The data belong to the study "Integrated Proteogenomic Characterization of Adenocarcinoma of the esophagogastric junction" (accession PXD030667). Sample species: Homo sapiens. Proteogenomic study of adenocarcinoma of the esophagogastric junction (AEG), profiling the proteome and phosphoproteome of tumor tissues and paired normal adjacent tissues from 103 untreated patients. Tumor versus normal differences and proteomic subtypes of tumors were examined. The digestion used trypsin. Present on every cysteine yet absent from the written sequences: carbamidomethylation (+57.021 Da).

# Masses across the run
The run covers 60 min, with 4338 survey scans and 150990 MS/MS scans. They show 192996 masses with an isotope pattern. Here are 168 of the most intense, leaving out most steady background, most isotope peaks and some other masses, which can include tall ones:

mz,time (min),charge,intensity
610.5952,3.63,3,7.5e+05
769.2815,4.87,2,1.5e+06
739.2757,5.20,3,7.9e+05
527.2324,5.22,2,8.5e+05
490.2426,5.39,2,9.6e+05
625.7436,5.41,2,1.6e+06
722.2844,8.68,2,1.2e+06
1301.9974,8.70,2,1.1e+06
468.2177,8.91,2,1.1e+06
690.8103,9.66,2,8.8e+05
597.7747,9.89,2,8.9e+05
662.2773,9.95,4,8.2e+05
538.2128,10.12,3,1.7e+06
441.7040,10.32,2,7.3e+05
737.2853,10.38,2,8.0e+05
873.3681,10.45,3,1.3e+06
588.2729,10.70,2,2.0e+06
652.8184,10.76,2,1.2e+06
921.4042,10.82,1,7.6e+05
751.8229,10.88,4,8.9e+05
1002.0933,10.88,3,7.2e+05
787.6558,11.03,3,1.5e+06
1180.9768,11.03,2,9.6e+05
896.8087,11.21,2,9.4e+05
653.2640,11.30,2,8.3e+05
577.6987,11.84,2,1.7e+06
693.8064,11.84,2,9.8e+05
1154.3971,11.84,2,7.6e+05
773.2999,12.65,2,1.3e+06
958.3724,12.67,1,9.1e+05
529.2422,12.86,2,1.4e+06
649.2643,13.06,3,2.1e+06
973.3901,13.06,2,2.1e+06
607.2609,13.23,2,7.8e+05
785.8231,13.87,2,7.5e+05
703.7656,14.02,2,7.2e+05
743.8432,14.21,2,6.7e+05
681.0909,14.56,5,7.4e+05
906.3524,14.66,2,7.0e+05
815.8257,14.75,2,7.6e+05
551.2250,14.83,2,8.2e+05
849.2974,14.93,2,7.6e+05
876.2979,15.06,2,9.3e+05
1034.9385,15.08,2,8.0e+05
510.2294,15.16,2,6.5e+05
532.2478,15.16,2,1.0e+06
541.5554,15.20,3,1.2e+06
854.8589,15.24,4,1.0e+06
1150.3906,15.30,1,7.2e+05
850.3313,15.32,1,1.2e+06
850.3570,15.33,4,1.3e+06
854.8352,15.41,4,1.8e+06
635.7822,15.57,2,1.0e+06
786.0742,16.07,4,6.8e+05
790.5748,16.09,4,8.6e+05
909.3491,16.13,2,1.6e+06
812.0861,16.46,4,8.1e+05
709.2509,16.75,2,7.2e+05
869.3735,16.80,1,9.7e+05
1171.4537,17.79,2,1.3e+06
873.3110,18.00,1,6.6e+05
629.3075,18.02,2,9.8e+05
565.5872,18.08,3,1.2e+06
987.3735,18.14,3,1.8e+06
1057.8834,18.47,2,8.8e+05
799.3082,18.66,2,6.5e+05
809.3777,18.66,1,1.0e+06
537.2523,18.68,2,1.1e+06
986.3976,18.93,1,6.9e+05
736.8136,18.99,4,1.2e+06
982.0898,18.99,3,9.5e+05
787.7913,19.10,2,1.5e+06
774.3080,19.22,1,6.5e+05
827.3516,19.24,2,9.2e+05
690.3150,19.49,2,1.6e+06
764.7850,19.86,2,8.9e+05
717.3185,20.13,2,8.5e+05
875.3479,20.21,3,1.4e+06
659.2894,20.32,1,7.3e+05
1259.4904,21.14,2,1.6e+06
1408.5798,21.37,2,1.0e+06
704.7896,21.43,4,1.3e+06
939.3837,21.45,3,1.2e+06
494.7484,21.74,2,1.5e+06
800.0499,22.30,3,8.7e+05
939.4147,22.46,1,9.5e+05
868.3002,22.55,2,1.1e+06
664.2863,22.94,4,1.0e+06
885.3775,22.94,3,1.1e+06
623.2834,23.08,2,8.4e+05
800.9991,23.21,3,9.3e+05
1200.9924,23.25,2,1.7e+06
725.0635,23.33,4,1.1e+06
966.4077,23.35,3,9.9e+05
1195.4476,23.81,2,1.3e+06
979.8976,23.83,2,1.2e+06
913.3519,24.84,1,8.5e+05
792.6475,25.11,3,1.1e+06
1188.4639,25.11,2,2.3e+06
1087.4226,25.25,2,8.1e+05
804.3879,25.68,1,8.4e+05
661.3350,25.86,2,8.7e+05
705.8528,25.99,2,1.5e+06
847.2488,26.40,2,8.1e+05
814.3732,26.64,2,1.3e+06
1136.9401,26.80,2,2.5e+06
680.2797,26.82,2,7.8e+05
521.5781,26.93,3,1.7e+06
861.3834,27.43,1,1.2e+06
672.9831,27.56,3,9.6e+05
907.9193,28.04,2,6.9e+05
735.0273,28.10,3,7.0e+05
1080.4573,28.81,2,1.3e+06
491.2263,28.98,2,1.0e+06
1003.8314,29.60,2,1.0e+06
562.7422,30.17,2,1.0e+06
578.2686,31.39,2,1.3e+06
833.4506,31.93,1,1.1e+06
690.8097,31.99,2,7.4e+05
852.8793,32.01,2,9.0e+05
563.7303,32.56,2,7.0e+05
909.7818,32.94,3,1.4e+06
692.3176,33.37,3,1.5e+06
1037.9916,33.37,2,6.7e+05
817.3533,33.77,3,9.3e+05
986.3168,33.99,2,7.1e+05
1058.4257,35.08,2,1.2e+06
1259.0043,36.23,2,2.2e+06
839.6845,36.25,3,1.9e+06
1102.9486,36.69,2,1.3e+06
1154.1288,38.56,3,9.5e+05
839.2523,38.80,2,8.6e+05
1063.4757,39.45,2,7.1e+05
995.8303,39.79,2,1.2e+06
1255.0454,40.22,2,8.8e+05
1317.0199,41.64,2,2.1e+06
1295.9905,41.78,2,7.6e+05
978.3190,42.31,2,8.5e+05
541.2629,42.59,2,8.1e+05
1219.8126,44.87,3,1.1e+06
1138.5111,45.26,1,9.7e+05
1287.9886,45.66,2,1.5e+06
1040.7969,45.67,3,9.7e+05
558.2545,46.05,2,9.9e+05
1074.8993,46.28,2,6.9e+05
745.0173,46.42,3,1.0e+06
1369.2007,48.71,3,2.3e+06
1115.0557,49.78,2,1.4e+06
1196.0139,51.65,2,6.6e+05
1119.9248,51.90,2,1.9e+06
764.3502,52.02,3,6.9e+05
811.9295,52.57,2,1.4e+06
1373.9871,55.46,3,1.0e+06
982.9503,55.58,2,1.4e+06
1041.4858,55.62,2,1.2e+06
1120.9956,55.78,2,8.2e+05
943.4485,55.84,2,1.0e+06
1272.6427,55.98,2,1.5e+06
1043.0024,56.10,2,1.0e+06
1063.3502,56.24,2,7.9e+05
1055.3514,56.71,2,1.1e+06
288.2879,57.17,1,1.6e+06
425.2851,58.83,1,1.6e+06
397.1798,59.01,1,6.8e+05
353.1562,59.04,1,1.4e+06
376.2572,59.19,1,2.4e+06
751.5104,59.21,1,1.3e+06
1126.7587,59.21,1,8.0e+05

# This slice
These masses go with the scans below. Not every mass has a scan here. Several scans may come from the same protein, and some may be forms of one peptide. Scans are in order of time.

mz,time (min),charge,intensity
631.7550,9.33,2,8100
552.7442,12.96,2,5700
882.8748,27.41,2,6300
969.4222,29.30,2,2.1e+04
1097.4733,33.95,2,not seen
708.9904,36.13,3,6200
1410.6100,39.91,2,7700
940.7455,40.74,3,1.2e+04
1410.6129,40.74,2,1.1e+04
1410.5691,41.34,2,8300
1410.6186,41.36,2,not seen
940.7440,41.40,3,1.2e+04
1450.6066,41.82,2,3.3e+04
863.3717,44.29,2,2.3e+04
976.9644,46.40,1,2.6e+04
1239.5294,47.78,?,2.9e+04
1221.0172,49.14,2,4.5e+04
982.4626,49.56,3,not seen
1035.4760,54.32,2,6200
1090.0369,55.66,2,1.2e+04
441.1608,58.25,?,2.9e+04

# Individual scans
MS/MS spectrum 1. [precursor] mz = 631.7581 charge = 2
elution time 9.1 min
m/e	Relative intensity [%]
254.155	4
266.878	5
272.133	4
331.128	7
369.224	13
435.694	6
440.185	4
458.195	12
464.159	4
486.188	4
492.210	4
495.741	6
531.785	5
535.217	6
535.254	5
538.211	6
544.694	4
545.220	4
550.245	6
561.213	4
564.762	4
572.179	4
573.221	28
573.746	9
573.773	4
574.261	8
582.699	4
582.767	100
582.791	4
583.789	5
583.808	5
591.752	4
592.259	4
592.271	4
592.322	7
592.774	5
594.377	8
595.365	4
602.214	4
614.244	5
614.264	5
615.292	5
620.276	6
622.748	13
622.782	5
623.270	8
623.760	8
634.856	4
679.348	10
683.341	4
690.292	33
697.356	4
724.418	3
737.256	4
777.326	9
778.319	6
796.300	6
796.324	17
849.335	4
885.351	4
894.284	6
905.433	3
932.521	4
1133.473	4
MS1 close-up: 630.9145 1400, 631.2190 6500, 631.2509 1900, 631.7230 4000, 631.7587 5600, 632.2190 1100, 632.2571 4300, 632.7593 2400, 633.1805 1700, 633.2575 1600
Interpreted peaks: 369.224 [y3] | 690.292 [y6] | 777.326 [y7] | 486.188 [b5] | 573.221 [b6] | 894.284 [b9] | 544.694 [b11^2+] | 592.322 [y6-H3PO4] | 679.348 [y7-H3PO4] | 492.210 [y9-H2O^2+] | 495.741 [y10-H3PO4^2+] | 331.128 [b4-H2O] | 796.324 [b9-H3PO4] | 458.195 [a5] | 582.767 [p-H3PO4^2+] | 622.748 [p-H2O^2+]
What it could be: {"SSSSHSPGS[Phospho]PPR": "fairly confident"}
Source protein: Copper-transporting ATPase 2 (ATP7B, P35670)

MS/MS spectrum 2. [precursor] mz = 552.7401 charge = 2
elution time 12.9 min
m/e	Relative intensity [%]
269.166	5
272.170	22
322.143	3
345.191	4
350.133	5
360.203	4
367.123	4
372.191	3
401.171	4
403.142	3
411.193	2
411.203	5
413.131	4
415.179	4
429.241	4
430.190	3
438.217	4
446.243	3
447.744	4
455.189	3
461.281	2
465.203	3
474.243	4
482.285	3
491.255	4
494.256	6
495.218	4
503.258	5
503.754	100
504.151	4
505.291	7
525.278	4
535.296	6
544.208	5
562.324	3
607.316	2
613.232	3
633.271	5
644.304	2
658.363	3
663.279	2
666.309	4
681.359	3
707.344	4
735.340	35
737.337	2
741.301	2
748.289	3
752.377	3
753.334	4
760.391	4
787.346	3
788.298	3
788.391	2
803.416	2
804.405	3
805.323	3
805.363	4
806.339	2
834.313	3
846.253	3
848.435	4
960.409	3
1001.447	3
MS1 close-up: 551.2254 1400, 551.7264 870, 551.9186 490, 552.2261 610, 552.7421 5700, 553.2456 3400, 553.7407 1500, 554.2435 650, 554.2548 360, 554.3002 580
Interpreted peaks: 272.170 [y2] | 633.271 [y5] | 666.309 [b6] | 535.296 [y5-H3PO4] | 446.243 [y8-H3PO4^2+] | 455.189 [b4-NH3] | 735.340 [b7-H3PO4] | 503.754 [p-H3PO4^2+]
What it could be: {"DAERPPS[Phospho]PR": "fairly confident"}
Source protein: SAC3 domain-containing protein 1 (SAC3D1, A6NKF1)

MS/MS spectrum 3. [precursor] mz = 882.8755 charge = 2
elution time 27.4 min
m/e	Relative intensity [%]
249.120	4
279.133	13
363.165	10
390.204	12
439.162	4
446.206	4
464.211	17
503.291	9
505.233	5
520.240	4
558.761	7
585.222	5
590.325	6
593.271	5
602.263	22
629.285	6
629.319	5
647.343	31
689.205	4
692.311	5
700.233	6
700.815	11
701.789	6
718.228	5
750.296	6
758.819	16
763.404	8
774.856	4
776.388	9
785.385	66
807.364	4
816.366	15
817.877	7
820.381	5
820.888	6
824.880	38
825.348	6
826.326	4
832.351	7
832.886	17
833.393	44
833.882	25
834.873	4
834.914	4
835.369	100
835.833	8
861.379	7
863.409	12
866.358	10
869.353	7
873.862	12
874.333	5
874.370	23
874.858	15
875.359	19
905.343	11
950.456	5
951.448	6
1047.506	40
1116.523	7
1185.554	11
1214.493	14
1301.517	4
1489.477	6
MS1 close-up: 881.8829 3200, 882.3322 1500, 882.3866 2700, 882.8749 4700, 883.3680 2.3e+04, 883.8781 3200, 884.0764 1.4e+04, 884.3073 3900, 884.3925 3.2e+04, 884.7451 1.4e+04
Interpreted peaks: 390.204 [y3] | 503.291 [y4] | 590.325 [y5] | 647.343 [y6] | 776.388 [y7] | 863.409 [y8] | 950.456 [y9] | 1047.506 [y10] | 1214.493 [y11] | 1301.517 [y12] | 701.789 [y13^2+] | 758.819 [y14^2+] | 832.351 [y15^2+] | 249.120 [b2] | 363.165 [b3] | 464.211 [b4] | 718.228 [b6] | 1116.523 [y11-H3PO4] | 558.761 [y11-H3PO4^2+] | 750.296 [y14-NH3^2+] | 446.206 [b4-H2O] | 700.233 [b6-H2O] | 833.882 [p-H3PO4^2+] | 873.862 [p-H2O^2+] | 874.370 [p-NH3^2+]
What it could be: {"TFNTSS[Phospho]PSSEGSLSQR": "confident"}
Source protein: RAF proto-oncogene serine/threonine-protein kinase (RAF1, P04049)

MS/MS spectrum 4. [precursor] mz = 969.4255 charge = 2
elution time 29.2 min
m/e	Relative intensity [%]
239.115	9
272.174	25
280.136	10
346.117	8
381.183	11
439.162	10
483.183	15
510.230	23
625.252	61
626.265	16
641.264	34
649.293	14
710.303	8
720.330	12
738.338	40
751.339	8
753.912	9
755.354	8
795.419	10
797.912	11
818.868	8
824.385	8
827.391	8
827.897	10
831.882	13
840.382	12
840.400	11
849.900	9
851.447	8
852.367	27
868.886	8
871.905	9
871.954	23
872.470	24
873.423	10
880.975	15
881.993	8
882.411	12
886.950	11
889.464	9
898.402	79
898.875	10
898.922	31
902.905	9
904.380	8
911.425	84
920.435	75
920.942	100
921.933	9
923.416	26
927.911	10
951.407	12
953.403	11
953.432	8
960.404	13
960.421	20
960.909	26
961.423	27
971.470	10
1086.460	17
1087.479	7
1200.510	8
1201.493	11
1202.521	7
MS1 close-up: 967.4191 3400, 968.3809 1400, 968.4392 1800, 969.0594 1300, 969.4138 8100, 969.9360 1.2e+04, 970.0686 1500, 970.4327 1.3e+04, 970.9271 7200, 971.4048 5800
Interpreted peaks: 272.174 [y2] | 439.162 [y3] | 641.264 [y5] | 1086.460 [y9] | 1200.510 [y10] | 898.402 [y15^2+] | 280.136 [b3] | 381.183 [b4] | 510.230 [b5] | 625.252 [b6] | 738.338 [b7] | 923.416 [b9] | 649.293 [b12^2+] | 720.330 [b7-H2O] | 920.435 [p-H3PO4^2+] | 960.421 [p-H2O^2+] | 960.909 [p-NH3^2+] | 239.115 [internal HT] | 346.117 [internal NAC] | 483.183 [internal HTED] | 920.942 [p-H3PO4^2+ 13C]
What it could be: {"AAHTEDINACTLTTS[Phospho]PR": "fairly confident"}
Source protein: RAF proto-oncogene serine/threonine-protein kinase (RAF1, P04049)

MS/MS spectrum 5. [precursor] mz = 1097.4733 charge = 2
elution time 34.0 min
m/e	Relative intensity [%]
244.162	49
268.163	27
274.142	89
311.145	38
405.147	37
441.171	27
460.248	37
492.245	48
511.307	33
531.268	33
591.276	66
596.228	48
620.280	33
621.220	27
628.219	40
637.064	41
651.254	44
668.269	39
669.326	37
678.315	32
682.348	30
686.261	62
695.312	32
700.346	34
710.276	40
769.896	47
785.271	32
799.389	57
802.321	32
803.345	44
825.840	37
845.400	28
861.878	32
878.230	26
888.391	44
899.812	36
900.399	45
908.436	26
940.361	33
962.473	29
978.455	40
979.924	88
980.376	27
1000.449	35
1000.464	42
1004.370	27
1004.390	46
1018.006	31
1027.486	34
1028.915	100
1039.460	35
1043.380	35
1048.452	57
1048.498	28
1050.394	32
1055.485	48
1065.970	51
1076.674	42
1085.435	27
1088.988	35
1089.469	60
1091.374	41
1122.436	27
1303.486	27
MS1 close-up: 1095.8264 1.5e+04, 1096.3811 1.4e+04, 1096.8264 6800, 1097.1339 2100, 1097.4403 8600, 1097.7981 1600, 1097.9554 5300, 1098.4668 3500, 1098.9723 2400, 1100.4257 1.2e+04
Interpreted peaks: 274.142 [y3] | 799.389 [y8] | 441.171 [b4] | 668.269 [b7-H3PO4] | 1048.498 [p-H3PO4^2+]
What it could be: {"SHSESAS[Phospho]PSALSSSPNNLSPTG": "doubtful", "SHSESASPSALSSS[Phospho]PNNLSPTG": "doubtful", "S[Phospho]HSESASPSALSSSPNNLSPTG": "doubtful", "SHSESASPSALS[Phospho]SSPNNLSPTG": "doubtful"}
Source protein: RAF proto-oncogene serine/threonine-protein kinase (RAF1, P04049), if the peptide is right

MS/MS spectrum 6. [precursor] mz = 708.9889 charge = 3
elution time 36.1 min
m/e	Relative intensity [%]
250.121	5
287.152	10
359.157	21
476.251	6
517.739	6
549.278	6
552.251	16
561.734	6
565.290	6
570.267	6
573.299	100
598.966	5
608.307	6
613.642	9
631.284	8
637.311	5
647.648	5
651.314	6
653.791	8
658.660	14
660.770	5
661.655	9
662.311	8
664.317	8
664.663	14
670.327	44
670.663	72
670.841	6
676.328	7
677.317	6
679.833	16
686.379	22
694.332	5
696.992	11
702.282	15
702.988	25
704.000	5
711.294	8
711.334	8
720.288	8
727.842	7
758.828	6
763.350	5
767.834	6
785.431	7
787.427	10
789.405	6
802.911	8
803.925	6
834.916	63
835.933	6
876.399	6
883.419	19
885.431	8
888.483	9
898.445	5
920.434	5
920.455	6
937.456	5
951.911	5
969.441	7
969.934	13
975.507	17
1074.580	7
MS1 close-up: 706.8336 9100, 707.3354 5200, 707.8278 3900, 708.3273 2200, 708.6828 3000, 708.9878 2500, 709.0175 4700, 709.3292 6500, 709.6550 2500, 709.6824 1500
Interpreted peaks: 476.251 [y4] | 573.299 [y5] | 287.152 [y5^2+] | 686.379 [y6] | 787.427 [y7] | 888.483 [y8] | 975.507 [y9] | 1074.580 [y10] | 679.833 [y12^2+] | 834.916 [y15^2+] | 885.431 [y16^2+] | 720.288 [b13^2+] | 670.841 [y12-H2O^2+] | 920.455 [y17-NH3^2+] | 359.157 [b4-H3PO4] | 570.267 [b11-H3PO4^2+] | 660.770 [b12-H2O^2+] | 711.294 [b13-H2O^2+] | 727.842 [b14-H3PO4^2+] | 767.834 [b14-H2O^2+] | 883.419 [b17-H3PO4^2+] | 676.328 [p-H3PO4^3+] | 702.988 [p-H2O^3+] | 694.332 [internal PNVHM[Oxidation]V]
What it could be: {"S[Phospho]TSTPNVHM[Oxidation]VSTTLPVDSR": "tentative", "STS[Phospho]TPNVHM[Oxidation]VSTTLPVDSR": "doubtful", "STST[Phospho]PNVHM[Oxidation]VSTTLPVDSR": "doubtful", "ST[Phospho]STPNVHM[Oxidation]VSTTLPVDSR": "doubtful"}
Source protein: RAF proto-oncogene serine/threonine-protein kinase (RAF1, P04049)

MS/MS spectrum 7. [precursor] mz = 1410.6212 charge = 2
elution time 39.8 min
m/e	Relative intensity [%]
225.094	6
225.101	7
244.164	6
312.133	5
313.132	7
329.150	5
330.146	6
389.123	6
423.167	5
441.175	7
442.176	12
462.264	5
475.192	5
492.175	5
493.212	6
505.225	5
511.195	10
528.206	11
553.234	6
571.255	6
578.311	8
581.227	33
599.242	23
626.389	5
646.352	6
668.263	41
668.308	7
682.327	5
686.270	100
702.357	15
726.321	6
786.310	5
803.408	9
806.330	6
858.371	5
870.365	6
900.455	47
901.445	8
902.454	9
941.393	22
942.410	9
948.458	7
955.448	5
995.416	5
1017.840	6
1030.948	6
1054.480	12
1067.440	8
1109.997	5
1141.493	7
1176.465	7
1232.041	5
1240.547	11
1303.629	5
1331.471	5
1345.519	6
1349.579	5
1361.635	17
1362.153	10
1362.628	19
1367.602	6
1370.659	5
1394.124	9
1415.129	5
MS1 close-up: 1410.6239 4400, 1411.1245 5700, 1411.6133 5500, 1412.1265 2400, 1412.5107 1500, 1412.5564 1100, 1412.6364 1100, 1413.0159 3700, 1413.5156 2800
Interpreted peaks: 244.164 [y2] | 702.357 [y6] | 803.408 [y7] | 900.455 [y8] | 1067.440 [y9] | 225.101 [b2] | 312.133 [b3] | 441.175 [b4] | 528.206 [b5] | 599.242 [b6] | 686.270 [b7] | 870.365 [b9] | 941.393 [b10] | 1054.480 [b11] | 1141.493 [b12] | 423.167 [b4-H2O] | 581.227 [b6-H2O] | 668.263 [b7-H2O] | 1361.635 [p-H3PO4^2+]
What it could be: {"SHSESASPSALSSSPNNLS[Phospho]PTGWSQPK": "leaning", "SHSESASPSALSSS[Phospho]PNNLSPTGWSQPK": "doubtful", "SHSESASPSALSS[Phospho]SPNNLSPTGWSQPK": "doubtful"}
Source protein: RAF proto-oncogene serine/threonine-protein kinase (RAF1, P04049)

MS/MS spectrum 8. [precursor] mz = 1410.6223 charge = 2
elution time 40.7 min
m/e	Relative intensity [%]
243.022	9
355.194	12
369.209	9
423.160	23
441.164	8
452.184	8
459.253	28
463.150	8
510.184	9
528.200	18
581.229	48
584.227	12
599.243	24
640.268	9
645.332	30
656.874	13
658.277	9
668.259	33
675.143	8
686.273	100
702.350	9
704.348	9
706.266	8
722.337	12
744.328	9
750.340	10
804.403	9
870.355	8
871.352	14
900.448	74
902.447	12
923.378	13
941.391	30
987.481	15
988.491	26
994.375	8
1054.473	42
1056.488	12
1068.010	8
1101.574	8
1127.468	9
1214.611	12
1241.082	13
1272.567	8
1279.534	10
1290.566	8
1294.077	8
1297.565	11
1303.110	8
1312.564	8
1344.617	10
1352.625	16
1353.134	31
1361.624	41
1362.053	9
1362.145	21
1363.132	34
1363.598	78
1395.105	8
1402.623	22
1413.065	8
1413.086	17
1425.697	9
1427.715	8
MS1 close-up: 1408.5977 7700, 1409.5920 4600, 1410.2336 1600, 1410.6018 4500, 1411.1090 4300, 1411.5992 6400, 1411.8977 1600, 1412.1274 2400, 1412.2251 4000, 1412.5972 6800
Interpreted peaks: 459.253 [y4] | 645.332 [y5] | 702.350 [y6] | 900.448 [y8] | 987.481 [y9] | 1214.611 [y11] | 1425.697 [y13] | 441.164 [b4] | 528.200 [b5] | 599.243 [b6] | 686.273 [b7] | 870.355 [b9] | 941.391 [b10] | 1054.473 [b11] | 355.194 [y3-NH3] | 704.348 [y13-H2O^2+] | 423.160 [b4-H2O] | 510.184 [b5-H2O] | 581.229 [b6-H2O] | 668.259 [b7-H2O] | 923.378 [b10-H2O] | 1297.565 [b14-H3PO4] | 658.277 [a7] | 1361.624 [p-H3PO4^2+] | 369.209 [internal PSAL]
What it could be: {"SHSESASPSALSSS[Phospho]PNNLSPTGWSQPK": "tentative", "SHSESASPSALSS[Phospho]SPNNLSPTGWSQPK": "doubtful", "SHSESASPSALS[Phospho]SSPNNLSPTGWSQPK": "doubtful"}
Source protein: RAF proto-oncogene serine/threonine-protein kinase (RAF1, P04049)

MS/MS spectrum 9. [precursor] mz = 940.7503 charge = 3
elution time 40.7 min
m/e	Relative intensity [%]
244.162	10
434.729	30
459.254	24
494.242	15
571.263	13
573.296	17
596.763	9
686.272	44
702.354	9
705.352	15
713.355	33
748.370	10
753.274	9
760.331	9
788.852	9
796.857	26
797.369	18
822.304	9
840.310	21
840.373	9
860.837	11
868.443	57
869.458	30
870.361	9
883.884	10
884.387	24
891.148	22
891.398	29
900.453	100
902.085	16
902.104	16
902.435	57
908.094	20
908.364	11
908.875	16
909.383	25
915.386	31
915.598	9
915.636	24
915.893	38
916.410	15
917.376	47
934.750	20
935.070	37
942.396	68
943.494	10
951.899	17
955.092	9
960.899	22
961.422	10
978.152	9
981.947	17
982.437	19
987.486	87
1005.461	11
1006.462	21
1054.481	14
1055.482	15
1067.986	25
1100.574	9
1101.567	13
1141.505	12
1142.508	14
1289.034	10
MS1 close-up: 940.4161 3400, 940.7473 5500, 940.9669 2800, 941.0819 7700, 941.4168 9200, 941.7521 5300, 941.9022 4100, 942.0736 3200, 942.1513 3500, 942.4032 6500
Interpreted peaks: 244.162 [y2] | 459.254 [y4] | 702.354 [y6] | 900.453 [y8] | 987.486 [y9] | 494.242 [y9^2+] | 1100.574 [y10] | 713.355 [y13^2+] | 796.857 [y14^2+] | 840.373 [y15^2+] | 883.884 [y16^2+] | 1067.986 [y20^2+] | 686.272 [b7] | 870.361 [b9] | 1054.481 [b11] | 1141.505 [b12] | 571.263 [b12^2+] | 860.837 [b17^2+] | 917.376 [b18^2+] | 960.899 [b19^2+] | 1289.034 [b25^2+] | 908.364 [b18-H2O^2+] | 908.875 [b18-NH3^2+] | 951.899 [b19-H2O^2+] | 908.094 [p-H3PO4^3+] | 934.750 [p-H2O^3+] | 935.070 [p-NH3^3+] | 909.383 [b18-NH3^2+ 13C] | 1055.482 [b11 13C] | 1142.508 [b12 13C]
What it could be: {"SHSESASPSALSSS[Phospho]PNNLSPTGWSQPK": "leaning", "SHSESASPSALSS[Phospho]SPNNLSPTGWSQPK": "doubtful"}
Source protein: RAF proto-oncogene serine/threonine-protein kinase (RAF1, P04049)

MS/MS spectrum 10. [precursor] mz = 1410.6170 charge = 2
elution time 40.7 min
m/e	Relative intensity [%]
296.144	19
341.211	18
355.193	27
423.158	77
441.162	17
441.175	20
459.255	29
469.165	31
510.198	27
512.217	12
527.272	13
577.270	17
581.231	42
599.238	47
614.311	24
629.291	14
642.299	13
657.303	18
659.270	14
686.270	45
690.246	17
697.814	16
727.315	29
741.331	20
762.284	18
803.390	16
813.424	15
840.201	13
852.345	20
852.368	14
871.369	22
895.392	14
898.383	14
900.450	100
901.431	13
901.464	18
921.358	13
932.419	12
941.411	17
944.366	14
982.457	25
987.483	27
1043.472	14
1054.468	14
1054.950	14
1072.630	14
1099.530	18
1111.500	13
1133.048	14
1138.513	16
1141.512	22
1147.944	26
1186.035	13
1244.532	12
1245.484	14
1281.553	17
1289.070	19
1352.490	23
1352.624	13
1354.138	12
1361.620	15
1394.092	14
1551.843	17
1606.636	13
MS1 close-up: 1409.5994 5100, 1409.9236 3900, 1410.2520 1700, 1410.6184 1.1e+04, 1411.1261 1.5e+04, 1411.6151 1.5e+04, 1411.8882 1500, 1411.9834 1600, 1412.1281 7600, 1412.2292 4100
Interpreted peaks: 459.255 [y4] | 803.390 [y7] | 900.450 [y8] | 987.483 [y9] | 1111.500 [y21^2+] | 441.175 [b4] | 599.238 [b6] | 686.270 [b7] | 941.411 [b10] | 1054.468 [b11] | 1141.512 [b12] | 1606.636 [b16] | 1289.070 [b25^2+] | 355.193 [y3-NH3] | 1138.513 [y22-NH3^2+] | 423.158 [b4-H2O] | 510.198 [b5-H2O] | 581.231 [b6-H2O] | 852.345 [b9-H2O] | 697.814 [b15-H3PO4^2+] | 1361.620 [p-H3PO4^2+]
What it could be: {"SHSESASPSALSSS[Phospho]PNNLSPTGWSQPK": "tentative", "SHSESASPSALSS[Phospho]SPNNLSPTGWSQPK": "tentative"}
Source protein: RAF proto-oncogene serine/threonine-protein kinase (RAF1, P04049)

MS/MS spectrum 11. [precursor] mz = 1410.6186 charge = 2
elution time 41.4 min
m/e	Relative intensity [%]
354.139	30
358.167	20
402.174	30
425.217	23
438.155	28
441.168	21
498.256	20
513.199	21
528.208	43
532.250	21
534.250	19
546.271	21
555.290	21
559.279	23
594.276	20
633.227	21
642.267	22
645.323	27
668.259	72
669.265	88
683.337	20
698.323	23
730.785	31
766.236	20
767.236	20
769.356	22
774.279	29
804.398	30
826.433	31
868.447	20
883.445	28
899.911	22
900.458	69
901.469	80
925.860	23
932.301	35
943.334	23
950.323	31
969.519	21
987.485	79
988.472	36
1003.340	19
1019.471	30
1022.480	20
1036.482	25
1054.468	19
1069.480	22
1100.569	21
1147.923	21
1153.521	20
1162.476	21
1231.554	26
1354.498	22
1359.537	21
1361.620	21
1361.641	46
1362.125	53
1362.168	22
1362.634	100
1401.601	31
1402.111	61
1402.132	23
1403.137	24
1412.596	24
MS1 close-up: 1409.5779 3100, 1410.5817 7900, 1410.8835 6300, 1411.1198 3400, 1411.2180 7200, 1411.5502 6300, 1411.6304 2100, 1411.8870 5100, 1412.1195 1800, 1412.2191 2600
Interpreted peaks: 900.458 [y8] | 987.485 [y9] | 1100.569 [y10] | 766.236 [b7] | 950.323 [b9] | 668.259 [b7-H3PO4] | 1003.340 [b10-H2O] | 1361.641 [p-H3PO4^2+] | 1402.111 [p-NH3^2+] | 354.139 [internal HSE] | 402.174 [internal WSQ] | 441.168 [internal HSES] | 767.236 [b7 13C]
What it could be: {"S[Phospho]HSESASPSALSSSPNNLSPTGWSQPK": "leaning", "SHSESAS[Phospho]PSALSSSPNNLSPTGWSQPK": "doubtful"}
Source protein: RAF proto-oncogene serine/threonine-protein kinase (RAF1, P04049)

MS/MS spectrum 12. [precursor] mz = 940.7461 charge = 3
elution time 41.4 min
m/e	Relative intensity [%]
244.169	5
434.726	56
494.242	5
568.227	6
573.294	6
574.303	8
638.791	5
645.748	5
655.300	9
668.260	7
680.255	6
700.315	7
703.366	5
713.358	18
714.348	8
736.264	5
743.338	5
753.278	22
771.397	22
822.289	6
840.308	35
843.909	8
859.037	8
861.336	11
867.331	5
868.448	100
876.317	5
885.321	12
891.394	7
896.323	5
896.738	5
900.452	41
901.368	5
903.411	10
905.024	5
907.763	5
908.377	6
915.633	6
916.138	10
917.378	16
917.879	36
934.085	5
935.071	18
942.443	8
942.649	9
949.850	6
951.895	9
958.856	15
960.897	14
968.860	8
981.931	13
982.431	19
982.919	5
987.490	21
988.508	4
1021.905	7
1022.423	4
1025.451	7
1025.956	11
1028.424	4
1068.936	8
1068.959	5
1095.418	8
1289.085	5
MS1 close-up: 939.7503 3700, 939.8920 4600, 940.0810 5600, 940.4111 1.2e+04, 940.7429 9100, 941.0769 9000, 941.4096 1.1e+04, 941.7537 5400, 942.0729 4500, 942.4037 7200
Interpreted peaks: 244.169 [y2] | 900.452 [y8] | 987.490 [y9] | 494.242 [y9^2+] | 713.358 [y13^2+] | 843.909 [y16^2+] | 917.378 [b18^2+] | 960.897 [b19^2+] | 668.260 [b7-H3PO4] | 645.748 [b13-H2O^2+] | 908.377 [b18-H2O^2+] | 951.895 [b19-H2O^2+] | 935.071 [p-NH3^3+]
What it could be: {"S[Phospho]HSESASPSALSSSPNNLSPTGWSQPK": "tentative"}
Source protein: RAF proto-oncogene serine/threonine-protein kinase (RAF1, P04049), if the peptide is right

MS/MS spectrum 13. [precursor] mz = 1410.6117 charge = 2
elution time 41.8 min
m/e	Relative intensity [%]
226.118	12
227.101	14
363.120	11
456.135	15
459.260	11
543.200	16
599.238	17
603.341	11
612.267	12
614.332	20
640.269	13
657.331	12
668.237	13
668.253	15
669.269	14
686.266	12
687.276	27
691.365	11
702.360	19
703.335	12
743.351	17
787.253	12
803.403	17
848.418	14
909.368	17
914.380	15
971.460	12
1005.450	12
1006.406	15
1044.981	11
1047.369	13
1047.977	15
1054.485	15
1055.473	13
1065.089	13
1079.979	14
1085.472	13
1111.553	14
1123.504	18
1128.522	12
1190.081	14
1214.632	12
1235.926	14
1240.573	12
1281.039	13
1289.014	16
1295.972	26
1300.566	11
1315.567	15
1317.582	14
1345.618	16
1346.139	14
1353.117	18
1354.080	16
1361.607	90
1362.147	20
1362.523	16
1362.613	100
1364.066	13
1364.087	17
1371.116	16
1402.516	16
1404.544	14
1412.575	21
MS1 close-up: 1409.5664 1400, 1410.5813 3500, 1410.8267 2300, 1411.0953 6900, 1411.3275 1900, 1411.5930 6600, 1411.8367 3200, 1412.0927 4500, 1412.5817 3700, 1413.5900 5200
Interpreted peaks: 459.260 [y4] | 702.360 [y6] | 803.403 [y7] | 599.238 [b6] | 686.266 [b7] | 1054.485 [b11] | 1315.567 [b14] | 668.253 [b7-H2O] | 1123.504 [b12-H2O]
What it could be: {"SHSESASPSALSSSPNNLS[Phospho]PTGWSQPK": "tentative", "SHSESASPSALSSS[Phospho]PNNLSPTGWSQPK": "doubtful", "SHSESASPSALSS[Phospho]SPNNLSPTGWSQPK": "doubtful", "SHSESASPSALS[Phospho]SSPNNLSPTGWSQPK": "doubtful"}
Source protein: RAF proto-oncogene serine/threonine-protein kinase (RAF1, P04049)

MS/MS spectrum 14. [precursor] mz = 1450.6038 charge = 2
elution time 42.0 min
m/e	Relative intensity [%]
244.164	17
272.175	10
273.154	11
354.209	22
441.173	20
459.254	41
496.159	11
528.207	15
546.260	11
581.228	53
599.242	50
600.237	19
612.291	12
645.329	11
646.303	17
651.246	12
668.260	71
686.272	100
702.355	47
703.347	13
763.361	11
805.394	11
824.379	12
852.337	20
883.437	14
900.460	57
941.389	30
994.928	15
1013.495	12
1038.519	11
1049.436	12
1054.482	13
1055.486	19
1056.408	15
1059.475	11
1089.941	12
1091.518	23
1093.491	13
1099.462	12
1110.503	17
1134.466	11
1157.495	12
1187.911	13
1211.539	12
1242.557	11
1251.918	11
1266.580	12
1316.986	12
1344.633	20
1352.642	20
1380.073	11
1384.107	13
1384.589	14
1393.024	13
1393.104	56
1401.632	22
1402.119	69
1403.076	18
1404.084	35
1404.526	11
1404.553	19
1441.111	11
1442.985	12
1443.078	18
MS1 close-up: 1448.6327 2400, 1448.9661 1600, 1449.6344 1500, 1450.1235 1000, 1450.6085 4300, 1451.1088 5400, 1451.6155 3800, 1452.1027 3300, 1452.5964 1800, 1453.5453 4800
Interpreted peaks: 244.164 [y2] | 459.254 [y4] | 645.329 [y5] | 702.355 [y6] | 900.460 [y8] | 441.173 [b4] | 528.207 [b5] | 599.242 [b6] | 686.272 [b7] | 941.389 [b10] | 1054.482 [b11] | 883.437 [y8-NH3] | 1049.436 [y9-H2O] | 1099.462 [y20-NH3^2+] | 581.228 [b6-H2O] | 668.260 [b7-H2O] | 852.337 [b9-H2O] | 1401.632 [p-H3PO4^2+]
What it could be: {"SHSESASPSALSS[Phospho]SPNNLS[Phospho]PTGWSQPK": "doubtful", "SHSESASPSALSSS[Phospho]PNNLS[Phospho]PTGWSQPK": "doubtful", "SHSESASPSALS[Phospho]SSPNNLS[Phospho]PTGWSQPK": "doubtful"}
Source protein: RAF proto-oncogene serine/threonine-protein kinase (RAF1, P04049), if the peptide is right

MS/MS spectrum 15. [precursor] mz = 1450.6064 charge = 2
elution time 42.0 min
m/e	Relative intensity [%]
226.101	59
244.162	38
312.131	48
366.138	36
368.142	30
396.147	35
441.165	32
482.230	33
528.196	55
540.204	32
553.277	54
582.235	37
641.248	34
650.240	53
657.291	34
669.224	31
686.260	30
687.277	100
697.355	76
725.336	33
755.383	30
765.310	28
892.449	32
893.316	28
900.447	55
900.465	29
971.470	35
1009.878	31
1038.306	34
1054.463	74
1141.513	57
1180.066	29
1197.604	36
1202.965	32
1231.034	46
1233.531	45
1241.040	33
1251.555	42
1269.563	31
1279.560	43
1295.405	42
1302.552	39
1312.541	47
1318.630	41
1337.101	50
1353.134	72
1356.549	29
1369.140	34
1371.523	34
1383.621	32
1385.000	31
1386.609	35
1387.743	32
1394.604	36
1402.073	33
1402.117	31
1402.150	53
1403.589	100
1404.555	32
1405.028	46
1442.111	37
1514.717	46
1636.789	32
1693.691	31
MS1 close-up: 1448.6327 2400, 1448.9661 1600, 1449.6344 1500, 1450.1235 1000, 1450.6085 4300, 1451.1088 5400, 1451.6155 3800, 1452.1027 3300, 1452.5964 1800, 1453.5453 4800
Interpreted peaks: 244.162 [y2] | 900.447 [y8] | 312.131 [b3] | 441.165 [b4] | 528.196 [b5] | 686.260 [b7] | 1054.463 [b11] | 765.310 [b8-H2O] | 1394.604 [b15-H3PO4]
What it could be: {"SHSESASPSALSS[Phospho]SPNNLS[Phospho]PTGWSQPK": "doubtful", "SHSESASPSALSSS[Phospho]PNNLS[Phospho]PTGWSQPK": "doubtful", "SHSESASPSALS[Phospho]SSPNNLS[Phospho]PTGWSQPK": "doubtful", "SHSESASPSALSS[Phospho]S[Phospho]PNNLSPTGWSQPK": "doubtful"}
Source protein: RAF proto-oncogene serine/threonine-protein kinase (RAF1, P04049), if the peptide is right

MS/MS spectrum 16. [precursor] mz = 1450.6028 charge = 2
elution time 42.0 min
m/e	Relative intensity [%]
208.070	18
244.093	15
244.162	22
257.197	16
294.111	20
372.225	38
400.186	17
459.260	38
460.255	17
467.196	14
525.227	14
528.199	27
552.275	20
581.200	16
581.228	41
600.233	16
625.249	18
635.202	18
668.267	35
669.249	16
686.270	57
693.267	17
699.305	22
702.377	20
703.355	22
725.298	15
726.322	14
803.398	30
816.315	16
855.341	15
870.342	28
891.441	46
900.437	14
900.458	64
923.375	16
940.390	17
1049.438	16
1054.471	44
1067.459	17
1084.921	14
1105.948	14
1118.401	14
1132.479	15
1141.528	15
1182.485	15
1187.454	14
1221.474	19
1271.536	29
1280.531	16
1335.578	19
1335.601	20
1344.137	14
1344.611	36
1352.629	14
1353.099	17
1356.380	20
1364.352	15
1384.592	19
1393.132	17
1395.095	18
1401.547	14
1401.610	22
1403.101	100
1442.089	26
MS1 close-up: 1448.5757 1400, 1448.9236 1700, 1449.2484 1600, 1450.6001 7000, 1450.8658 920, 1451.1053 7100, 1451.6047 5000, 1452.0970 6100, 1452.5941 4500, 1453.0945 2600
Interpreted peaks: 244.162 [y2] | 372.225 [y3] | 459.260 [y4] | 803.398 [y7] | 900.458 [y8] | 1067.459 [y9] | 528.199 [b5] | 686.270 [b7] | 870.342 [b9] | 1054.471 [b11] | 1141.528 [b12] | 1221.474 [b23^2+] | 1049.438 [y9-H2O] | 581.228 [b6-H2O] | 668.267 [b7-H2O] | 923.375 [b10-H2O] | 1401.610 [p-H3PO4^2+] | 1442.089 [p-NH3^2+]
What it could be: {"SHSESASPSALSS[Phospho]SPNNLS[Phospho]PTGWSQPK": "doubtful", "SHSESASPSALS[Phospho]SSPNNLS[Phospho]PTGWSQPK": "doubtful", "SHSESASPSALSSS[Phospho]PNNLS[Phospho]PTGWSQPK": "doubtful"}
Source protein: RAF proto-oncogene serine/threonine-protein kinase (RAF1, P04049)

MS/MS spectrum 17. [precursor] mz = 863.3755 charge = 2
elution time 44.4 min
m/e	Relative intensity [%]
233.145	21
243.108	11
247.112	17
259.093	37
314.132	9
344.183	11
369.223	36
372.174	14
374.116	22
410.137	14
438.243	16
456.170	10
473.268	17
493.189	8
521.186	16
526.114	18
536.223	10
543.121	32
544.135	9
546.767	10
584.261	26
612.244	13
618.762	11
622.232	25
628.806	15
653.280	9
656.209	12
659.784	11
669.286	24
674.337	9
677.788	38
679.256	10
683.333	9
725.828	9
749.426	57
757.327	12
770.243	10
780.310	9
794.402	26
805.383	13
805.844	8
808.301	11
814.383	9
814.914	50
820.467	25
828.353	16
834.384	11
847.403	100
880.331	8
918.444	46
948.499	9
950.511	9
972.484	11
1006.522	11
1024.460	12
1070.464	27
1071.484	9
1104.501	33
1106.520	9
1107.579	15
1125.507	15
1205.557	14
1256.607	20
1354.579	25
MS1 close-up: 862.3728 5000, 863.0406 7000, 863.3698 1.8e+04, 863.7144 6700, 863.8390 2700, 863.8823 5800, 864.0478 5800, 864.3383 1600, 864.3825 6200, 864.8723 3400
Interpreted peaks: 369.223 [y3] | 536.223 [y4] | 847.403 [y7] | 918.444 [y8] | 1104.501 [y10] | 1205.557 [y11] | 805.844 [y14^2+] | 374.116 [b3] | 521.186 [b4] | 622.232 [b5] | 679.256 [b6] | 808.301 [b7] | 438.243 [y4-H3PO4] | 749.426 [y7-H3PO4] | 820.467 [y8-H3PO4] | 1006.522 [y10-H3PO4] | 1107.579 [y11-H3PO4] | 493.189 [a4] | 814.383 [p-H3PO4^2+]
What it could be: {"DEEFTGEAPTLS[Phospho]PPR": "confident"}
Source protein: Serine/threonine-protein kinase N1 (PKN1, Q16512)

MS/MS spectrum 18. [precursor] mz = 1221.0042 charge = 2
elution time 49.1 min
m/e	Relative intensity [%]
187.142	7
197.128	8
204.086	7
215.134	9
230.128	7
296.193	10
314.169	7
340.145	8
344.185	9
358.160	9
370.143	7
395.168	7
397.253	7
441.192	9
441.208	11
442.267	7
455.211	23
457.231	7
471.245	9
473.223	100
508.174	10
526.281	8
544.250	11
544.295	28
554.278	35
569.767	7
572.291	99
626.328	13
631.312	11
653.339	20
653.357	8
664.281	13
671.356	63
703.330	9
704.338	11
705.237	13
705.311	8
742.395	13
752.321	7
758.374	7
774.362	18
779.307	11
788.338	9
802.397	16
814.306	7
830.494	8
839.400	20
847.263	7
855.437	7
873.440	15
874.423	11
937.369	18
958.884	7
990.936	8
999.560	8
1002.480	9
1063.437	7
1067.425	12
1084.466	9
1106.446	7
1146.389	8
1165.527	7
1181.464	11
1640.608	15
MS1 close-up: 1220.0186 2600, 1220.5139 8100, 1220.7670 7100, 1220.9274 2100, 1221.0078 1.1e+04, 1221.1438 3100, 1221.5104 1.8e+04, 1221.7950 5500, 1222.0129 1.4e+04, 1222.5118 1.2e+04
Interpreted peaks: 508.174 [y5] | 664.281 [y6] | 779.307 [y7] | 937.369 [y9] | 1181.464 [y11] | 344.185 [b3] | 473.223 [b4] | 572.291 [b5] | 671.356 [b6] | 802.397 [b7] | 873.440 [b8] | 1002.480 [b9] | 839.400 [y9-H3PO4] | 197.128 [b2-H2O] | 455.211 [b4-H2O] | 554.278 [b5-H2O] | 653.357 [b6-H2O] | 855.437 [b8-H2O] | 187.142 [a2] | 544.295 [a5] | 358.160 [internal EEV] | 457.231 [internal EEVV] | 471.245 [internal LEEV]
What it could be: {"TLEEVVMAEEEDEGTDRPGS[Phospho]PA": "confident"}
Source protein: SAC3 domain-containing protein 1 (SAC3D1, A6NKF1)

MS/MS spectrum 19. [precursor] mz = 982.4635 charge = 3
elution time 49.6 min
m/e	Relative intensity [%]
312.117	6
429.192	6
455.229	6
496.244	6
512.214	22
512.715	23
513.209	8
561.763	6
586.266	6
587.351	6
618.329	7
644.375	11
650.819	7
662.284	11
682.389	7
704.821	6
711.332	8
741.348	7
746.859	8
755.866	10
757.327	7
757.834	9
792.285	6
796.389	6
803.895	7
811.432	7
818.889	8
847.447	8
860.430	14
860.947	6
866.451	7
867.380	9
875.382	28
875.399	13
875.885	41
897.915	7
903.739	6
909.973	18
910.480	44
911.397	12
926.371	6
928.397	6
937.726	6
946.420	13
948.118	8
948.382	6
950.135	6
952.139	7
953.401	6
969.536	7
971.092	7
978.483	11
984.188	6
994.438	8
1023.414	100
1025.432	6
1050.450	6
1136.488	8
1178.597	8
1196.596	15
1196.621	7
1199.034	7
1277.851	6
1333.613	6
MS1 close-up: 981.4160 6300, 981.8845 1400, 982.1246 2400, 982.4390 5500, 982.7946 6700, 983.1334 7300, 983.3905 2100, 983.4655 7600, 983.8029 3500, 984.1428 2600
Interpreted peaks: 587.351 [y5] | 644.375 [y6] | 969.536 [y9] | 875.382 [y16^2+] | 946.420 [y18^2+] | 682.389 [b7] | 811.432 [b8] | 1196.596 [b12] | 1178.597 [b12-H2O] | 875.885 [y16^2+ 13C]
What it could be: {"ALQAGQLEN[Deamidated]QAAPDDTQGS[Phospho]PDLGAVELR": "tentative", "ALQAGQLENQ[Deamidated]AAPDDTQGS[Phospho]PDLGAVELR": "doubtful", "ALQAGQLENQAAPDDTQGS[Phospho]PDLGAVELR selected as M+1": "doubtful"}
Source protein: Serine/threonine-protein kinase N1 (PKN1, Q16512), if the peptide is right

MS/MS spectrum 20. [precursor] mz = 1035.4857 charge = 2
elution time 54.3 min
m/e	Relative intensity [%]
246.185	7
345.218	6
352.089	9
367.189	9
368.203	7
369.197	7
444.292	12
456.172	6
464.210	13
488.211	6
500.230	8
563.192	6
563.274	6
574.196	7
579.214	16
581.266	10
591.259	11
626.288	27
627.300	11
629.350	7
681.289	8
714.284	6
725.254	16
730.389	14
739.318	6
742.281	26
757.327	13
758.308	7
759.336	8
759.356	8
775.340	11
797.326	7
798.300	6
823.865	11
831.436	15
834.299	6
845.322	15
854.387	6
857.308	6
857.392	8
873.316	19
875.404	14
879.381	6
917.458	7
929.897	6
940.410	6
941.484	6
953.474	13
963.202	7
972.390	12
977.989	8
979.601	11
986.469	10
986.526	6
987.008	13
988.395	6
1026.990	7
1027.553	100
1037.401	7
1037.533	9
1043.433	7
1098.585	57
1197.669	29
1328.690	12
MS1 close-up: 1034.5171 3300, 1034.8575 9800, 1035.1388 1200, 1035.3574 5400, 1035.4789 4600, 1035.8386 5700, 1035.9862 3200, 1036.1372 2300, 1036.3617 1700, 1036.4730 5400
Interpreted peaks: 345.218 [y3] | 444.292 [y4] | 730.389 [y7] | 831.436 [y8] | 1027.553 [y10] | 1098.585 [y11] | 1197.669 [y12] | 1328.690 [y13] | 352.089 [b3] | 579.214 [b5] | 742.281 [b6] | 873.316 [b7] | 972.390 [b8] | 1043.433 [b9] | 725.254 [b6-NH3] | 775.340 [b7-H3PO4] | 714.284 [a6] | 845.322 [a7] | 1026.990 [p-NH3^2+]
What it could be: {"PSS[Phospho]INYMVAPVTGNDVGIR": "tentative", "PS[Phospho]SINYMVAPVTGNDVGIR": "tentative"}
Source protein: Syntenin-1 (SDCBP, O00560)

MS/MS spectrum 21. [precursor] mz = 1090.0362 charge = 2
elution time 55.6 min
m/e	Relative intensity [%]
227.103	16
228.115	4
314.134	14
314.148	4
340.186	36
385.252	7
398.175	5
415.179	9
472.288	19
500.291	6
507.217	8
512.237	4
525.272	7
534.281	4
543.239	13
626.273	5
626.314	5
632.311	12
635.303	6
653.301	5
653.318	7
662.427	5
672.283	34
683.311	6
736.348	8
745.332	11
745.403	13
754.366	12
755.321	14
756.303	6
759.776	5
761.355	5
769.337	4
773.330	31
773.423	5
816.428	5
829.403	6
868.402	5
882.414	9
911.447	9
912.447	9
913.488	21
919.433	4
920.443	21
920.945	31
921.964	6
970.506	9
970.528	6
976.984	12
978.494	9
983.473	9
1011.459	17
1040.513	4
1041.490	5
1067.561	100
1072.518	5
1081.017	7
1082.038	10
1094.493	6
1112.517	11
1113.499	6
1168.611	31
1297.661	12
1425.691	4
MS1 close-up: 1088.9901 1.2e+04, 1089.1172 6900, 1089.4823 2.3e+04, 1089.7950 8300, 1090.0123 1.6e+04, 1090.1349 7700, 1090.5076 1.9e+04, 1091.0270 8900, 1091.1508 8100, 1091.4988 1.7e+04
Interpreted peaks: 385.252 [y3] | 472.288 [y4] | 632.311 [y5] | 745.403 [y6] | 816.428 [y7] | 913.488 [y8] | 970.506 [y9] | 1067.561 [y10] | 534.281 [y10^2+] | 1168.611 [y11] | 1297.661 [y12] | 1425.691 [y13] | 920.443 [y17^2+] | 976.984 [y18^2+] | 227.103 [b2] | 340.186 [b3] | 653.318 [b6] | 754.366 [b7] | 882.414 [b8] | 1011.459 [b9] | 1112.517 [b10] | 525.272 [y10-H2O^2+] | 911.447 [y17-H2O^2+] | 635.303 [b6-H2O] | 736.348 [b7-H2O] | 1094.493 [b10-H2O] | 1081.017 [p-H2O^2+] | 314.134 [internal PSE] | 415.179 [internal PSET] | 543.239 [internal PSETQ] | 672.283 [internal PSETQE] | 920.945 [y17^2+ 13C]
What it could be: {"PELPSETQETPGPALCSPLR": "confident"}
Source protein: Serine/threonine-protein kinase N1 (PKN1, Q16512)

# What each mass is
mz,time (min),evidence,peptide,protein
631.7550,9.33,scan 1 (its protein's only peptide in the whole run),SSSSHSPGS[Phospho]PPR,ATP7B (rests on one peptide)
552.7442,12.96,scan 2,DAERPPS[Phospho]PR,SAC3D1
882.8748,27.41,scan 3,TFNTSS[Phospho]PSSEGSLSQR,RAF1
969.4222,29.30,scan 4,AAHTEDINACTLTTS[Phospho]PR,RAF1
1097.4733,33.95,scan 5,SHSESAS[Phospho]PSALSSSPNNLSPTG (only a guess),"RAF1, if the peptide is right"
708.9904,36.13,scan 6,S[Phospho]TSTPNVHM[Oxidation]VSTTLPVDSR (site uncertain),RAF1
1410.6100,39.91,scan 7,SHSESASPSALSSSPNNLS[Phospho]PTGWSQPK (site uncertain),RAF1
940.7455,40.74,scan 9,SHSESASPSALSSS[Phospho]PNNLSPTGWSQPK (site uncertain),RAF1
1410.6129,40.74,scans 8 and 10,SHSESASPSALSSS[Phospho]PNNLSPTGWSQPK (site uncertain),RAF1
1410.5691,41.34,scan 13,SHSESASPSALSSSPNNLS[Phospho]PTGWSQPK (site uncertain),RAF1
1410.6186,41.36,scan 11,S[Phospho]HSESASPSALSSSPNNLSPTGWSQPK (site uncertain),RAF1
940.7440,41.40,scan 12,S[Phospho]HSESASPSALSSSPNNLSPTGWSQPK (uncertain),"RAF1, if the peptide is right"
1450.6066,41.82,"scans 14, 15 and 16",SHSESASPSALSS[Phospho]SPNNLS[Phospho]PTGWSQPK (only a guess),"RAF1, if the peptide is right"
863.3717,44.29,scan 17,DEEFTGEAPTLS[Phospho]PPR,PKN1
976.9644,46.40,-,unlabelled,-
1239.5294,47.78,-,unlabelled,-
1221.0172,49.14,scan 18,TLEEVVMAEEEDEGTDRPGS[Phospho]PA,SAC3D1
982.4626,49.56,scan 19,ALQAGQLEN[Deamidated]QAAPDDTQGS[Phospho]PDLGAVELR (only a guess),"PKN1, if the peptide is right"
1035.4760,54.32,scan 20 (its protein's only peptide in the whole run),PSS[Phospho]INYMVAPVTGNDVGIR (site uncertain),SDCBP (rests on one peptide)
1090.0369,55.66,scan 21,PELPSETQETPGPALCSPLR,PKN1
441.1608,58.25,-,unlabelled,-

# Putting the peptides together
- Scans 2 and 18: 2 peptides of SAC3 domain-containing protein 1 (SAC3D1, A6NKF1). These scans cover residues 35-43 and 383-404 of its 404 residues.
- Scans 3, 4, 6, 7, 8, 9, 10, 11, 13 and 16: 4 peptides of RAF proto-oncogene serine/threonine-protein kinase (RAF1, P04049). These scans cover residues 239-254, 257-275, 283-309 and 628-644 of its 648 residues. Scans 5, 12, 14 and 15 may belong here too.
- Scans 17 and 21: 2 peptides of Serine/threonine-protein kinase N1 (PKN1, Q16512). These scans cover residues 587-606 and 905-919 of its 942 residues. Scan 19 may belong here too.